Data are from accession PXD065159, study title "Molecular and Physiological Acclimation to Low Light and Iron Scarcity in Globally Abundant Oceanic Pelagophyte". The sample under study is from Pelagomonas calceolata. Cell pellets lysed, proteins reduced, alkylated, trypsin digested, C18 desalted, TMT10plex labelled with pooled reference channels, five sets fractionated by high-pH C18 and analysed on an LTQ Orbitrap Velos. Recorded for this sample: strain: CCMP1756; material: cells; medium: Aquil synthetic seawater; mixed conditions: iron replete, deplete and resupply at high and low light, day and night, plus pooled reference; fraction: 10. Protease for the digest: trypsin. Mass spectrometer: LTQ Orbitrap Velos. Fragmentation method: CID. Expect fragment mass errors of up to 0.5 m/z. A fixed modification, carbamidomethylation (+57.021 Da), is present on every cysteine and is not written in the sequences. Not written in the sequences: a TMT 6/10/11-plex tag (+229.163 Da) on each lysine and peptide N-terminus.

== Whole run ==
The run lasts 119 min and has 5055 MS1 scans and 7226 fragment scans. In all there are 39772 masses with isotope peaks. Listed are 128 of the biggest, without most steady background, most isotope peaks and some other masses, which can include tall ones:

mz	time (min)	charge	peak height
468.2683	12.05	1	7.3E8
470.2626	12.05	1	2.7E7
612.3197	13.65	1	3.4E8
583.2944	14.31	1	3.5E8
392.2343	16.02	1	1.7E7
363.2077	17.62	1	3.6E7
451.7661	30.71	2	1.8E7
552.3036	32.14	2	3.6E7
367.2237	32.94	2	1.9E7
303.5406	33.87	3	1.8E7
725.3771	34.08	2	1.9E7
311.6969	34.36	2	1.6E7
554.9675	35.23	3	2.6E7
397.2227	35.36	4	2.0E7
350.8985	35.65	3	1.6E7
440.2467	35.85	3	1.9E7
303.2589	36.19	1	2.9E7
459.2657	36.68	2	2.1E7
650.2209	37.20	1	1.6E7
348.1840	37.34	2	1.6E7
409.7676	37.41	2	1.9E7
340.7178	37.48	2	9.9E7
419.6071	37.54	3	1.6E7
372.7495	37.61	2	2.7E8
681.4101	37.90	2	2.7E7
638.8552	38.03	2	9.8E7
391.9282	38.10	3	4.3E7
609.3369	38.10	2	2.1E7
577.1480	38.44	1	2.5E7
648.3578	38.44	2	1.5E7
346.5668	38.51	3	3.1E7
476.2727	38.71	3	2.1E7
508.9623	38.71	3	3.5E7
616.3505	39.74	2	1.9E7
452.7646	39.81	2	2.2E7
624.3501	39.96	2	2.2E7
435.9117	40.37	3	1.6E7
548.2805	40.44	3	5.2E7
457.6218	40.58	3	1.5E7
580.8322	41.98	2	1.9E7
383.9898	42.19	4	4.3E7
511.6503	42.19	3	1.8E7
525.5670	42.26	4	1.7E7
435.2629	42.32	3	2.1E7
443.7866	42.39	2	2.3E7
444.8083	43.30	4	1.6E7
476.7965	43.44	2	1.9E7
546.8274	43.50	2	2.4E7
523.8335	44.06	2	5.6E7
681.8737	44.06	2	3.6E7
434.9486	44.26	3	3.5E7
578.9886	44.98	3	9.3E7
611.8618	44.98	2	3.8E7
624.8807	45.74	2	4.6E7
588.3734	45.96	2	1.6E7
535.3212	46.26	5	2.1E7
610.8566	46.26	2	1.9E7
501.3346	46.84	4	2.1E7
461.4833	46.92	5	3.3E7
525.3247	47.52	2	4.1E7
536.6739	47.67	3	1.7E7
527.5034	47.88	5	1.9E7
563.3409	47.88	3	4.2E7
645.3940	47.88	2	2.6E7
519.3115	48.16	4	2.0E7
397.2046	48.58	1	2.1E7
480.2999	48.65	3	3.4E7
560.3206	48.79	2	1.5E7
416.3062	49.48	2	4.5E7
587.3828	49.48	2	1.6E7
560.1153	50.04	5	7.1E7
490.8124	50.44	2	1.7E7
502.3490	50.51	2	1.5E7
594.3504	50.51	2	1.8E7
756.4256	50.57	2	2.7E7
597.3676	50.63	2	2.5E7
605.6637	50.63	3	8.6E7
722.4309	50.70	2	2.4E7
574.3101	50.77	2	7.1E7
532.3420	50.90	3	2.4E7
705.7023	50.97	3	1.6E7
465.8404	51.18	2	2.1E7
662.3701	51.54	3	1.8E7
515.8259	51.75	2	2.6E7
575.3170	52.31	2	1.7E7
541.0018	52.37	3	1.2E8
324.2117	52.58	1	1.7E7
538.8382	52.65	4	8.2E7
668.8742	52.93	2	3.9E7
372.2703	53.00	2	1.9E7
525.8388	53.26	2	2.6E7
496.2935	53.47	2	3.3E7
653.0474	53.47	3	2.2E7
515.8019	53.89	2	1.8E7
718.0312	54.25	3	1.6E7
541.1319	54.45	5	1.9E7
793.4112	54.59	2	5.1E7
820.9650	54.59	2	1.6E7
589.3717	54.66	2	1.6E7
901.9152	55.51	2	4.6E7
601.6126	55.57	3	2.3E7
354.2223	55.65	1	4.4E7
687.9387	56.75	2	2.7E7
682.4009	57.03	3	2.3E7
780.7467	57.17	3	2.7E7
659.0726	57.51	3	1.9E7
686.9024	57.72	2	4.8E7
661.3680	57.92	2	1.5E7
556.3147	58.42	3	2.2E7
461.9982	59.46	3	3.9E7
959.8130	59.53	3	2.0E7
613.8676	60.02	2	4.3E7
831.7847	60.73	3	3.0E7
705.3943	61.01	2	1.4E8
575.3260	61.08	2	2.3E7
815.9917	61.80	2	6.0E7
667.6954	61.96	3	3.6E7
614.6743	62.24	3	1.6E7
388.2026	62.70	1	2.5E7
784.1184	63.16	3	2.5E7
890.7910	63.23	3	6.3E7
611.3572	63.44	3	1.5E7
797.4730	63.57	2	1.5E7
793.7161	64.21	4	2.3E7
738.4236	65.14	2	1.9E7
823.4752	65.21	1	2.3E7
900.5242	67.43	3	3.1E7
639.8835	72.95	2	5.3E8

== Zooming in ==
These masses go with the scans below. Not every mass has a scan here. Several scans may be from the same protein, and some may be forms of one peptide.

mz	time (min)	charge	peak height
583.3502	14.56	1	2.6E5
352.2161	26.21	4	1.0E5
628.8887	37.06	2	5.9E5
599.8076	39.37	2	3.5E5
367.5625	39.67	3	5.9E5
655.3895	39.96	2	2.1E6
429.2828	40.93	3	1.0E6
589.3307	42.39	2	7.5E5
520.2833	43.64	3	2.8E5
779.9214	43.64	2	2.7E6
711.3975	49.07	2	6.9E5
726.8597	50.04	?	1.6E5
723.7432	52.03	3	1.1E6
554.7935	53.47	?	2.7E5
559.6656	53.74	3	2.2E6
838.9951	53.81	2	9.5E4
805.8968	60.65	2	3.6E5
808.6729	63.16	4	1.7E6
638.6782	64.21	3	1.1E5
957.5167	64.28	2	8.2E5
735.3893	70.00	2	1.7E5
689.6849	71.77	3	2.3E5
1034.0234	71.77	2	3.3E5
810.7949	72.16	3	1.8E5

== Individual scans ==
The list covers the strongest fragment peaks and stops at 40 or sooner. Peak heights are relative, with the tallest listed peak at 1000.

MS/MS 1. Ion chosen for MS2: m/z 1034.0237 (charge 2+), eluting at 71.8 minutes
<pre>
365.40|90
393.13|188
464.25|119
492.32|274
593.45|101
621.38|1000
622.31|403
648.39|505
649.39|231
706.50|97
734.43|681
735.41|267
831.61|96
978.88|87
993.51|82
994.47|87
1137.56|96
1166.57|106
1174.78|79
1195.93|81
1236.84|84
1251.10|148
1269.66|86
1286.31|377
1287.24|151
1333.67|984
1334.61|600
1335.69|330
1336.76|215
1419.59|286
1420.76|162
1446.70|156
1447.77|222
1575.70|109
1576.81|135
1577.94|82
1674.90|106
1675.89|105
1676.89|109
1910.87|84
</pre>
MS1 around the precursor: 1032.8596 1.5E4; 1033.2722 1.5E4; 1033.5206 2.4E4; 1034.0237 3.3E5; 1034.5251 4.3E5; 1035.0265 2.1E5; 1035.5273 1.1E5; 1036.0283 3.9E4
Leading candidate: YVELPGWTEDLSLCR, high
From: Adenylosuccinate synthetase (PECAL_5P10200, A0A8J2SPK4)
Fragment annotation: {"393.13": "b1", "464.25": "a2", "492.32": "b2", "593.45": "a3", "621.38": "b3", "622.31": "b3 M+1", "648.39": "y5", "649.39": "y5 M+1", "706.50": "a4", "734.43": "b4", "735.41": "b4 M+1", "831.61": "b5", "993.51": "y8", "1333.67": "y11", "1334.61": "y11 M+1", "1419.59": "b10", "1420.76": "b10 M+1", "1446.70": "y12", "1575.70": "y13", "1674.90": "y14", "1675.89": "y14 M+1"}

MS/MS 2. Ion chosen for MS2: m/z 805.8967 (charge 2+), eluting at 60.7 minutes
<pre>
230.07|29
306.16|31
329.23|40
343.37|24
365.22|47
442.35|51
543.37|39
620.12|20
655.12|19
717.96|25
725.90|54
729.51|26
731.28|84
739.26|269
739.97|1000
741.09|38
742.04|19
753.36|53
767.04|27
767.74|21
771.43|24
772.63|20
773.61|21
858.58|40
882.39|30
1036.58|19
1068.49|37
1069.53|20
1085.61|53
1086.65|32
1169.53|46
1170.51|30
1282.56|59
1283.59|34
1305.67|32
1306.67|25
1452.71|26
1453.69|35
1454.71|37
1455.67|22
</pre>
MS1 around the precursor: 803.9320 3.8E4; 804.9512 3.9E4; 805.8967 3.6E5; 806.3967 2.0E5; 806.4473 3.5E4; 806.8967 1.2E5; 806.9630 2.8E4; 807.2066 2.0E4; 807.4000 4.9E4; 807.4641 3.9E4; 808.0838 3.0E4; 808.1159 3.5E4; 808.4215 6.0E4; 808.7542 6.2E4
Leading candidate: VLTWESCAEMR, fairly high
From: Uncharacterized protein (PECAL_6P06330, A0A8J2T204)
Fragment annotation: {"306.16": "y2", "329.23": "b1", "442.35": "b2", "543.37": "b3", "729.51": "b4", "753.36": "y6", "858.58": "b5", "882.39": "y7", "1068.49": "y8", "1069.53": "y8 M+1", "1169.53": "y9", "1170.51": "y9 M+1", "1282.56": "y10", "1283.59": "y10 M+1", "1305.67": "b9", "1306.67": "b9 M+1"}

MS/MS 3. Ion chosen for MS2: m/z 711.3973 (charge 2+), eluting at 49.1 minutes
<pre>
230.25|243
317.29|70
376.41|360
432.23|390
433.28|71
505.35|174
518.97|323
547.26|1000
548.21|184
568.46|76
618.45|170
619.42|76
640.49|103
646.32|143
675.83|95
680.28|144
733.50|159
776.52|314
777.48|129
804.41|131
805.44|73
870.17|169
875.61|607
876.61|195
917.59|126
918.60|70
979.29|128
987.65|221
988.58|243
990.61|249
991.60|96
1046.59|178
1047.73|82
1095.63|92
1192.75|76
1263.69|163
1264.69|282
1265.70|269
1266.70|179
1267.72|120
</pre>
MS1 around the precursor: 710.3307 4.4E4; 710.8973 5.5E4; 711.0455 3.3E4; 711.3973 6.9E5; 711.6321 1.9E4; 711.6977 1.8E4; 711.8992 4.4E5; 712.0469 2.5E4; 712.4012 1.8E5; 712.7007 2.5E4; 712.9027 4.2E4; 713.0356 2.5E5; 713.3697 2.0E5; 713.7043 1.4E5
Leading candidate: SDDVSALEK, high
From: Uncharacterized protein (PCAL00307_LOCUS15075, A0A7S4EA67)
Fragment annotation: {"317.29": "b1", "376.41": "y1", "432.23": "b2", "433.28": "b2 M+1", "505.35": "y2", "547.26": "b3", "548.21": "b3 M+1", "618.45": "y3", "619.42": "y3 M+1", "646.32": "b4", "733.50": "b5", "776.52": "y5", "777.48": "y5 M+1", "804.41": "b6", "805.44": "b6 M+1", "875.61": "y6", "876.61": "y6 M+1", "917.59": "b7", "918.60": "b7 M+1", "990.61": "y7", "991.60": "y7 M+1", "1046.59": "b8", "1047.73": "b8 M+1"}

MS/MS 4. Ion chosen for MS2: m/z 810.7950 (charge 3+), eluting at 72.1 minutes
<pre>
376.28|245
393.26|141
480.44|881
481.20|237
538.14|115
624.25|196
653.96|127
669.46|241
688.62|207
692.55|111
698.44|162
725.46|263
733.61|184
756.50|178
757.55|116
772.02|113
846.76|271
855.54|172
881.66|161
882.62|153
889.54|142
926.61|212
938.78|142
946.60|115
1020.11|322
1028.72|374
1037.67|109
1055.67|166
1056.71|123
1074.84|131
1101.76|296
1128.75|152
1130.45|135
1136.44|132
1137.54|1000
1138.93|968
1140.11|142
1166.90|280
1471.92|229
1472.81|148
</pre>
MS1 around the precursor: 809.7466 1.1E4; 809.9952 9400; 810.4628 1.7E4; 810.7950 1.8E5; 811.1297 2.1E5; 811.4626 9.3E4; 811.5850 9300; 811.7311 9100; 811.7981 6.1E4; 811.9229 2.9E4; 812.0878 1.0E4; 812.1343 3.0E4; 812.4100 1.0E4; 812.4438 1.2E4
Leading candidate: YFESVAEETADILKK, high
From: glutamate synthase (ferredoxin) (PCAL00307_LOCUS14131, A0A7S3ZZ22)
Fragment annotation: {"376.28": "y1", "393.26": "b1", "480.44": "y4++", "538.14": "y5++", "624.25": "y7++", "669.46": "b3", "688.62": "y8++", "733.61": "y2", "756.50": "b4", "846.76": "y3", "855.54": "b5", "881.66": "y12++", "926.61": "b6", "1037.67": "b7-H2O", "1055.67": "b7", "1056.71": "b7 M+1", "1074.84": "y5", "1128.75": "y6-NH3", "1471.92": "b11", "1472.81": "b11 M+1"}

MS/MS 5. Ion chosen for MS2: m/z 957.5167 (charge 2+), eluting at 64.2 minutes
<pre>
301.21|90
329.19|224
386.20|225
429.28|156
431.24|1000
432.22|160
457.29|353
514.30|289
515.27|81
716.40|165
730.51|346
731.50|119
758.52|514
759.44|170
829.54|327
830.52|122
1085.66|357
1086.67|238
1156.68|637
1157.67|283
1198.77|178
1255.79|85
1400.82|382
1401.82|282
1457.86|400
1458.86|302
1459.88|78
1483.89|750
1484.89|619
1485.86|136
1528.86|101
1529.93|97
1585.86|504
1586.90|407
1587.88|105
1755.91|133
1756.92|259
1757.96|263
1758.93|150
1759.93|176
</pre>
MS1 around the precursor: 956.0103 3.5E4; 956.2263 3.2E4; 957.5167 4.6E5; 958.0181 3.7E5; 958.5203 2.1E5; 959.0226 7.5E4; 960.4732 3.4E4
Leading candidate: VGAGPFPTELGLDAGAGR, high
From: Adenylosuccinate synthetase (PECAL_5P10200, A0A8J2SPK4)
Fragment annotation: {"301.21": "a1", "329.19": "b1", "386.20": "b2", "429.28": "a3", "431.24": "y5", "432.22": "y5 M+1", "457.29": "b3", "514.30": "b4", "515.27": "b4 M+1", "716.40": "y8", "730.51": "a6", "758.52": "b6", "759.44": "b6 M+1", "829.54": "y9", "830.52": "y9 M+1", "1085.66": "b9", "1086.67": "b9 M+1", "1156.68": "y12", "1157.67": "y12 M+1", "1198.77": "b10", "1255.79": "b11", "1400.82": "y14", "1401.82": "y14 M+1", "1457.86": "y15", "1458.86": "y15 M+1", "1483.89": "b13", "1484.89": "b13 M+1", "1528.86": "y16", "1529.93": "y16 M+1", "1585.86": "y17", "1586.90": "y17 M+1"}

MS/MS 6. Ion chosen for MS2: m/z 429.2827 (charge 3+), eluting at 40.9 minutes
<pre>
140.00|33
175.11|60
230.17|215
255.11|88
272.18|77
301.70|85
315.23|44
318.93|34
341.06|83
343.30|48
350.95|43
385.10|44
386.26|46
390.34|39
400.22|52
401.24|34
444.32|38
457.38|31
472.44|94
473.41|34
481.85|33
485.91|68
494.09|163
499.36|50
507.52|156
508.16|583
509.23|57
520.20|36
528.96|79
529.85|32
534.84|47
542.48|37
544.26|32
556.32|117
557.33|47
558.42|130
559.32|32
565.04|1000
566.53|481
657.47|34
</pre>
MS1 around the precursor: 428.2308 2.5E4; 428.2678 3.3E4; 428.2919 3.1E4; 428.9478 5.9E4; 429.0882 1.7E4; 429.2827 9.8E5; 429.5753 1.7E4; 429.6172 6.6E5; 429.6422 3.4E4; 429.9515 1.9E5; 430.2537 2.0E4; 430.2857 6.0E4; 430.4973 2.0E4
Leading candidate: LTNVKPR, high
From: glutamate synthase (ferredoxin) (PCAL00307_LOCUS14131, A0A7S3ZZ22)
Fragment annotation: {"175.11": "y1", "255.11": "y2-NH3", "272.18": "y2", "343.30": "b1", "444.32": "b2", "472.44": "y6++", "508.16": "b5++", "556.32": "b6++", "558.42": "b3", "559.32": "b3 M+1", "657.47": "b4"}

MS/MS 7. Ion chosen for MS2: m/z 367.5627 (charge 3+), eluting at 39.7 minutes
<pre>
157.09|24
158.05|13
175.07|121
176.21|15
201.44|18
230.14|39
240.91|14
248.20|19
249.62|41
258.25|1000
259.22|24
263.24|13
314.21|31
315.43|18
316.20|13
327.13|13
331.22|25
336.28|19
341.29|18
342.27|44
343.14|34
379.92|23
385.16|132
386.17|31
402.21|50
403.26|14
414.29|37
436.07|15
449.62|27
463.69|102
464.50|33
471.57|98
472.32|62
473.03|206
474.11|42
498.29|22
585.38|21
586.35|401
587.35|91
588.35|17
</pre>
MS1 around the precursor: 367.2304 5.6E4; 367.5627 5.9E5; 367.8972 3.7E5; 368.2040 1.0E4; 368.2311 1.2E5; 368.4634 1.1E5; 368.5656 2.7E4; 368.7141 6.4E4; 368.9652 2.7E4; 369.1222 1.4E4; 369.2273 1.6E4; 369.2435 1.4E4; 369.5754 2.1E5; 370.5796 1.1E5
Leading candidate: LAGDIARR, high
From: glutamate synthase (ferredoxin) (PCAL00307_LOCUS14131, A0A7S3ZZ22)
Fragment annotation: {"157.09": "y1-H2O", "175.07": "y1", "258.25": "y4++", "314.21": "y2-NH3", "331.22": "y2", "379.92": "y7++", "385.16": "y3-NH3", "386.17": "y3-NH3 M+1", "402.21": "y3", "403.26": "y3 M+1", "414.29": "b2", "463.69": "b7++", "498.29": "y4-NH3", "586.35": "b4", "587.35": "b4 M+1"}

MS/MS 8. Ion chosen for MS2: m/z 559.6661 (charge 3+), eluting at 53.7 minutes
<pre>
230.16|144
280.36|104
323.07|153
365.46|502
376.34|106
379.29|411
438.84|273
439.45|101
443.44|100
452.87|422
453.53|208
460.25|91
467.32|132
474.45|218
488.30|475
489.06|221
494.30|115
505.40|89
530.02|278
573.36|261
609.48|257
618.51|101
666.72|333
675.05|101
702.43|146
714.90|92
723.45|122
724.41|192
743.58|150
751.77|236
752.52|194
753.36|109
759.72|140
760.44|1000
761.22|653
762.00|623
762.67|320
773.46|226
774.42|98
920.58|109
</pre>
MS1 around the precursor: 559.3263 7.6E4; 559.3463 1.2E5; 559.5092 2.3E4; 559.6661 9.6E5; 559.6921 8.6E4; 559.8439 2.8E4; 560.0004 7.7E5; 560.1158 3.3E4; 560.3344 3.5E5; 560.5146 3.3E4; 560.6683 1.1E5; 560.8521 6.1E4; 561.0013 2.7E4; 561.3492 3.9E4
Leading candidate: KGLFAEINNGR, high
From: Uncharacterized protein (PECAL_5P16250, A0A8J2X370)
Fragment annotation: {"323.07": "b2++", "379.29": "b3++", "452.87": "b4++", "460.25": "y4", "488.30": "b5++", "573.36": "y5", "609.48": "b7++", "666.72": "b8++", "702.43": "y6", "723.45": "b9++", "773.46": "y7", "774.42": "y7 M+1", "920.58": "y8"}

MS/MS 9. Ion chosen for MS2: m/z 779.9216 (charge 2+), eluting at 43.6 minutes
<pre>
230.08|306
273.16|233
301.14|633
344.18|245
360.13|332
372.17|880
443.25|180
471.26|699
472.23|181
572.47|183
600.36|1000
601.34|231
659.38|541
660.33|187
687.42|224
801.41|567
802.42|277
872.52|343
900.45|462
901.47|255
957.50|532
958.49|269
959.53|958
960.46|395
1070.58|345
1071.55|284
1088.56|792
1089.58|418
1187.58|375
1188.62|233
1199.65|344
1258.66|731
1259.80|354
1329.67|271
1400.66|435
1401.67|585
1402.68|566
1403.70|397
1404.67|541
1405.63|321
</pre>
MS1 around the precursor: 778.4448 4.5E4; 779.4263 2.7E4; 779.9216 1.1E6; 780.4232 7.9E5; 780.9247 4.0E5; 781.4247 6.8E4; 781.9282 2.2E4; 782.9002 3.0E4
Leading candidate: AAVESNVGIENAR, high
From: glutamate synthase (ferredoxin) (PCAL00307_LOCUS14131, A0A7S3ZZ22)
Fragment annotation: {"273.16": "a1", "301.14": "b1", "344.18": "a2", "360.13": "y3", "372.17": "b2", "443.25": "a3", "471.26": "b3", "572.47": "a4", "600.36": "b4", "601.34": "b4 M+1", "659.38": "y6", "660.33": "y6 M+1", "687.42": "b5", "801.41": "b6", "802.42": "b6 M+1", "872.52": "y8", "900.45": "b7", "901.47": "b7 M+1", "957.50": "b8", "958.49": "b8 M+1", "959.53": "y9", "960.46": "y9 M+1", "1070.58": "b9", "1071.55": "b9 M+1", "1088.56": "y10", "1089.58": "y10 M+1", "1187.58": "y11", "1188.62": "y11 M+1", "1199.65": "b10", "1258.66": "y12", "1259.80": "y12 M+1"}

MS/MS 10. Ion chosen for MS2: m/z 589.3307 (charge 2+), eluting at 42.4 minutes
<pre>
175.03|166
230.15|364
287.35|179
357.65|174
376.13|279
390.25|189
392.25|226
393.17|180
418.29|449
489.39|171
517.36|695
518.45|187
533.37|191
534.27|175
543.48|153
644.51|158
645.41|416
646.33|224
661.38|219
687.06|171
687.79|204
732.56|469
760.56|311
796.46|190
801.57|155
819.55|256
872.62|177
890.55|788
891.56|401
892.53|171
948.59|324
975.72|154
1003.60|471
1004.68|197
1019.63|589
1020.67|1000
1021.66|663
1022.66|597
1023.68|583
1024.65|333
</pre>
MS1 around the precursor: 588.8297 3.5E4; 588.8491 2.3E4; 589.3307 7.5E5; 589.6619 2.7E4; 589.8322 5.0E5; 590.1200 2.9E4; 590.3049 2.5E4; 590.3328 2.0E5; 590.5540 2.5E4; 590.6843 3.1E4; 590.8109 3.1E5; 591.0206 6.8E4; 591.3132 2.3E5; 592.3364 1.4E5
Leading candidate: GMVQSSALR, high
From: glutamate synthase (ferredoxin) (PCAL00307_LOCUS14131, A0A7S3ZZ22)
Fragment annotation: {"175.03": "y1", "287.35": "b1", "390.25": "a2", "418.29": "b2", "489.39": "a3", "517.36": "b3", "518.45": "b3 M+1", "533.37": "y5", "645.41": "b4", "646.33": "b4 M+1", "661.38": "y6", "732.56": "b5", "760.56": "y7", "801.57": "b6-H2O", "819.55": "b6", "890.55": "b7", "891.56": "y8", "892.53": "y8 M+1", "1003.60": "b8", "1004.68": "b8 M+1"}

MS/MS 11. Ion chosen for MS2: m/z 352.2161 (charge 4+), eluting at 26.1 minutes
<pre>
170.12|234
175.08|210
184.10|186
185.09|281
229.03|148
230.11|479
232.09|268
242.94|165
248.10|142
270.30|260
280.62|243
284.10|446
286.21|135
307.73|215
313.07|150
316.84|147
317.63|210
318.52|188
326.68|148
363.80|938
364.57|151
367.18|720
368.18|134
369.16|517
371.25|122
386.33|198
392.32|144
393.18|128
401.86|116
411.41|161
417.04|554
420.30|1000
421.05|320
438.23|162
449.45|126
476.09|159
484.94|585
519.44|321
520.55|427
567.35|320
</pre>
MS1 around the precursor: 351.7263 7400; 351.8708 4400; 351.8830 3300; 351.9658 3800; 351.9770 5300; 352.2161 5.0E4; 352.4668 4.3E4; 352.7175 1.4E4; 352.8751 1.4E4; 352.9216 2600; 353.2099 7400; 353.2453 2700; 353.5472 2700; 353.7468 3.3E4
Leading candidate: HAEIKHGR, high
From: Uncharacterized protein (PECAL_5P16250, A0A8J2X370)
Fragment annotation: {"175.08": "y1", "184.10": "b1++", "185.09": "y3++", "232.09": "y2", "284.10": "b3++", "363.80": "y4++", "367.18": "b1", "368.18": "b1 M+1", "369.16": "y3", "420.30": "y5++", "438.23": "b2", "484.94": "y6++", "519.44": "b5++", "520.55": "y7++", "567.35": "b3"}

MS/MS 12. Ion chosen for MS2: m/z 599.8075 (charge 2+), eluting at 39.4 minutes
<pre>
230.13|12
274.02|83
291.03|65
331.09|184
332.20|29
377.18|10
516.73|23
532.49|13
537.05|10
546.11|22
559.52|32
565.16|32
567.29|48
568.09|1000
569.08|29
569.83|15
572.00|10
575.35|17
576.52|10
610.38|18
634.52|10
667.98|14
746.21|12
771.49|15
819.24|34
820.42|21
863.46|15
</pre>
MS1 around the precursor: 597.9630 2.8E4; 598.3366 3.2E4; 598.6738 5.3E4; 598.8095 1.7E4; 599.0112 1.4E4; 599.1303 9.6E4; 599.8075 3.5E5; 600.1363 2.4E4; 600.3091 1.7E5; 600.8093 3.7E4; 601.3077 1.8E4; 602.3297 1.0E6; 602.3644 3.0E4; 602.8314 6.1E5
Leading candidate: FSTNTM[+15.9949]PR, fairly high
From: glutamate synthase (ferredoxin) (PCAL00307_LOCUS14131, A0A7S3ZZ22)
Fragment annotation: {"565.16": "b3"}

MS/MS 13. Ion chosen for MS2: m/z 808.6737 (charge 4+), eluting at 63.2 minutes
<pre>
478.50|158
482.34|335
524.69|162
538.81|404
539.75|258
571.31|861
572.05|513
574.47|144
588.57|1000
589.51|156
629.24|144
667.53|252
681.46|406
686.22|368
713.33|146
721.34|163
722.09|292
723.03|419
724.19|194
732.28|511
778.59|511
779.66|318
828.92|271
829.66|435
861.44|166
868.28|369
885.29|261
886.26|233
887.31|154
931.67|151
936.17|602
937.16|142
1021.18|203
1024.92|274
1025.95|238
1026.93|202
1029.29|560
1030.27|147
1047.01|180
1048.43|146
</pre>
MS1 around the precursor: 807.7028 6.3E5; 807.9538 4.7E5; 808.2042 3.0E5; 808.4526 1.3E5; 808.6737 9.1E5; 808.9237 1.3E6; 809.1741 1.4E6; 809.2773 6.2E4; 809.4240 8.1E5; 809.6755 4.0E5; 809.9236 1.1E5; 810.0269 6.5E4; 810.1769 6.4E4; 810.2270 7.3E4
Leading candidate: unidentified

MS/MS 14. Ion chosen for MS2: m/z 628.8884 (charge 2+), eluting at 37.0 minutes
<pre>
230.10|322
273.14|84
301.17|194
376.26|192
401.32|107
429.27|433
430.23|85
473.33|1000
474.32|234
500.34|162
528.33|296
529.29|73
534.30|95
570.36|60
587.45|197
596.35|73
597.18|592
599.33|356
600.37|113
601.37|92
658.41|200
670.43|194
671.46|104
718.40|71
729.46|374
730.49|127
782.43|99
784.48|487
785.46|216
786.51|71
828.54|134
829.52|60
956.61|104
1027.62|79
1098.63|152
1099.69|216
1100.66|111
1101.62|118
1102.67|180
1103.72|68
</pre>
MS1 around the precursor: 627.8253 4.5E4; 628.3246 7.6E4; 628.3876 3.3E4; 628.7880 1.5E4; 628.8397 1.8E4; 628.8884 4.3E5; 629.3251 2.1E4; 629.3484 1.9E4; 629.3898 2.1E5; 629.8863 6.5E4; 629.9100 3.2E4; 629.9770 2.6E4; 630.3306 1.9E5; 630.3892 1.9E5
Leading candidate: AQVAANPK, high
From: glutamate synthase (ferredoxin) (PCAL00307_LOCUS14131, A0A7S3ZZ22)
Fragment annotation: {"273.14": "a1", "301.17": "b1", "376.26": "y1", "401.32": "a2", "429.27": "b2", "430.23": "b2 M+1", "473.33": "y2", "474.32": "y2 M+1", "500.34": "a3", "528.33": "b3", "529.29": "b3 M+1", "570.36": "y3-NH3", "587.45": "y3", "599.33": "b4", "600.37": "b4 M+1", "658.41": "y4", "670.43": "b5", "671.46": "b5 M+1", "729.46": "y5", "730.49": "y5 M+1", "784.48": "b6", "785.46": "b6 M+1", "828.54": "y6", "829.52": "y6 M+1", "956.61": "y7"}

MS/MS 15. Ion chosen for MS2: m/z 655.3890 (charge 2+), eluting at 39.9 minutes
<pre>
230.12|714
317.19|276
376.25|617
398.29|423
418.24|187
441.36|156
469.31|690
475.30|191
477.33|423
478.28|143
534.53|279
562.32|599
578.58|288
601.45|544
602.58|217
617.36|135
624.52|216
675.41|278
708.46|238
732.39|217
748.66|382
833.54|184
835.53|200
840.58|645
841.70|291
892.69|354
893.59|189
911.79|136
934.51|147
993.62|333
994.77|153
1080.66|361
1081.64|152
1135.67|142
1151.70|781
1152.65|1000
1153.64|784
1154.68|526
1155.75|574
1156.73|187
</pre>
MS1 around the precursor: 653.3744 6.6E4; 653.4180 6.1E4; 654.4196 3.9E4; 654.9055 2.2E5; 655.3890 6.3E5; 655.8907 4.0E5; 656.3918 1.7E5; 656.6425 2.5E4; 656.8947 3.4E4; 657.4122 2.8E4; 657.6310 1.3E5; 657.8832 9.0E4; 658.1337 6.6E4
Leading candidate: STGSLGTTK, high
From: Adenylosuccinate synthetase (PECAL_5P10200, A0A8J2SPK4)
Fragment annotation: {"317.19": "b1", "376.25": "y1", "418.24": "b2", "475.30": "b3", "477.33": "y2", "478.28": "y2 M+1", "562.32": "b4", "578.58": "y3", "617.36": "y4-H2O", "675.41": "b5", "732.39": "b6", "748.66": "y5", "833.54": "b7", "835.53": "y6", "892.69": "y7", "893.59": "y7 M+1", "934.51": "b8", "993.62": "y8", "994.77": "y8 M+1"}

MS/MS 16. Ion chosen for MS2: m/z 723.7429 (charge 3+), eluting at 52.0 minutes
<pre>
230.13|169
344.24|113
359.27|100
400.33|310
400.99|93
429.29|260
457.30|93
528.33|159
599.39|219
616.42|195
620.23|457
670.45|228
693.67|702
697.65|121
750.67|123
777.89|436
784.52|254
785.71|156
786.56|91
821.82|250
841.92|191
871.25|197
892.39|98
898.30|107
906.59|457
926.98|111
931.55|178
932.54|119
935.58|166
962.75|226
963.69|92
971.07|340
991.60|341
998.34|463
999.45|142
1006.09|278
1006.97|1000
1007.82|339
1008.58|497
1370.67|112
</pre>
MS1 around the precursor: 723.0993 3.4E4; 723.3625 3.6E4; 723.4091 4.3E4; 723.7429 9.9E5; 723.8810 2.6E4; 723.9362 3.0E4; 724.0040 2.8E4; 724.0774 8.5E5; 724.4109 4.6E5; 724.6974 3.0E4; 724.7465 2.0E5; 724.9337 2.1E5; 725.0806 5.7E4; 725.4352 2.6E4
Compared with scan 14, this peptide measures about 912.44 Da heavier. Recurring here: scan 14's b2, b3, b4, b5 and b6.
Leading candidate: AQVAANPKWEQELAR, high
From: glutamate synthase (ferredoxin) (PCAL00307_LOCUS14131, A0A7S3ZZ22)
Fragment annotation: {"359.27": "y3", "429.29": "b2", "528.33": "b3", "599.39": "b4", "616.42": "y5", "620.23": "b8++", "670.45": "b5", "693.67": "y9++", "750.67": "y10++", "777.89": "b10++", "784.52": "b6", "785.71": "b6 M+1", "821.82": "y12++", "841.92": "b11++", "871.25": "y13++", "931.55": "y7", "932.54": "y7 M+1", "962.75": "b13++", "998.34": "b14++"}

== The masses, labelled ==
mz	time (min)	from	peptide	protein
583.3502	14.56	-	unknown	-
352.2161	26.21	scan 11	HAEIKHGR	Uncharacterized protein (A0A8J2X370)
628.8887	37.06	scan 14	AQVAANPK	glutamate synthase (ferredoxin) (A0A7S3ZZ22)
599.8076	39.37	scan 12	FSTNTM[+15.9949]PR	glutamate synthase (ferredoxin) (A0A7S3ZZ22)
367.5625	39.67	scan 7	LAGDIARR	glutamate synthase (ferredoxin) (A0A7S3ZZ22)
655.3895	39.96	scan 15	STGSLGTTK	Adenylosuccinate synthetase (A0A8J2SPK4)
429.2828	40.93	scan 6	LTNVKPR	glutamate synthase (ferredoxin) (A0A7S3ZZ22)
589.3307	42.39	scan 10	GMVQSSALR	glutamate synthase (ferredoxin) (A0A7S3ZZ22)
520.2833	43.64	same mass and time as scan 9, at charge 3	AAVESNVGIENAR	glutamate synthase (ferredoxin) (A0A7S3ZZ22)
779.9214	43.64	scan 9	AAVESNVGIENAR	glutamate synthase (ferredoxin) (A0A7S3ZZ22)
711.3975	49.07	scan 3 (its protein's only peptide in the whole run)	SDDVSALEK	Uncharacterized protein (A0A7S4EA67) (rests on one peptide)
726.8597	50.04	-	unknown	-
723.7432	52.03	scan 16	AQVAANPKWEQELAR	glutamate synthase (ferredoxin) (A0A7S3ZZ22)
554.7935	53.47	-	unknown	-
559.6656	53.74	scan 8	KGLFAEINNGR	Uncharacterized protein (A0A8J2X370)
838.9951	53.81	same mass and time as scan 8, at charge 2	KGLFAEINNGR	Uncharacterized protein (A0A8J2X370)
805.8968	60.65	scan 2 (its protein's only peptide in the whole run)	VLTWESCAEMR	Uncharacterized protein (A0A8J2T204) (rests on one peptide)
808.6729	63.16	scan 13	unknown	-
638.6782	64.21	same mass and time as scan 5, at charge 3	VGAGPFPTELGLDAGAGR	Adenylosuccinate synthetase (A0A8J2SPK4)
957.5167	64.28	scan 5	VGAGPFPTELGLDAGAGR	Adenylosuccinate synthetase (A0A8J2SPK4)
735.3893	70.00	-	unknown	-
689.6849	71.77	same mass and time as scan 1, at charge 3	YVELPGWTEDLSLCR	Adenylosuccinate synthetase (A0A8J2SPK4)
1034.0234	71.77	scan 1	YVELPGWTEDLSLCR	Adenylosuccinate synthetase (A0A8J2SPK4)
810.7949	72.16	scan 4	YFESVAEETADILKK	glutamate synthase (ferredoxin) (A0A7S3ZZ22)

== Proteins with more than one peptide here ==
- Scans 1, 5 and 15: 3 peptides of Adenylosuccinate synthetase (PECAL_5P10200, A0A8J2SPK4). These scans cover residues 160-168, 314-331 and 416-430 of its 473 residues.
- Scans 4, 6, 7, 9, 10, 12, 14 and 16: 8 peptides of glutamate synthase (ferredoxin) (PCAL00307_LOCUS14131, A0A7S3ZZ22). These scans cover residues 279-287, 309-316, 525-539, 803-815, 1284-1298, 1396-1403 and 1563-1569 of its 1637 residues.
- Scans 8 and 11: 2 peptides of Uncharacterized protein (PECAL_5P16250, A0A8J2X370). These scans cover residues 197-204 and 326-336 of its 406 residues.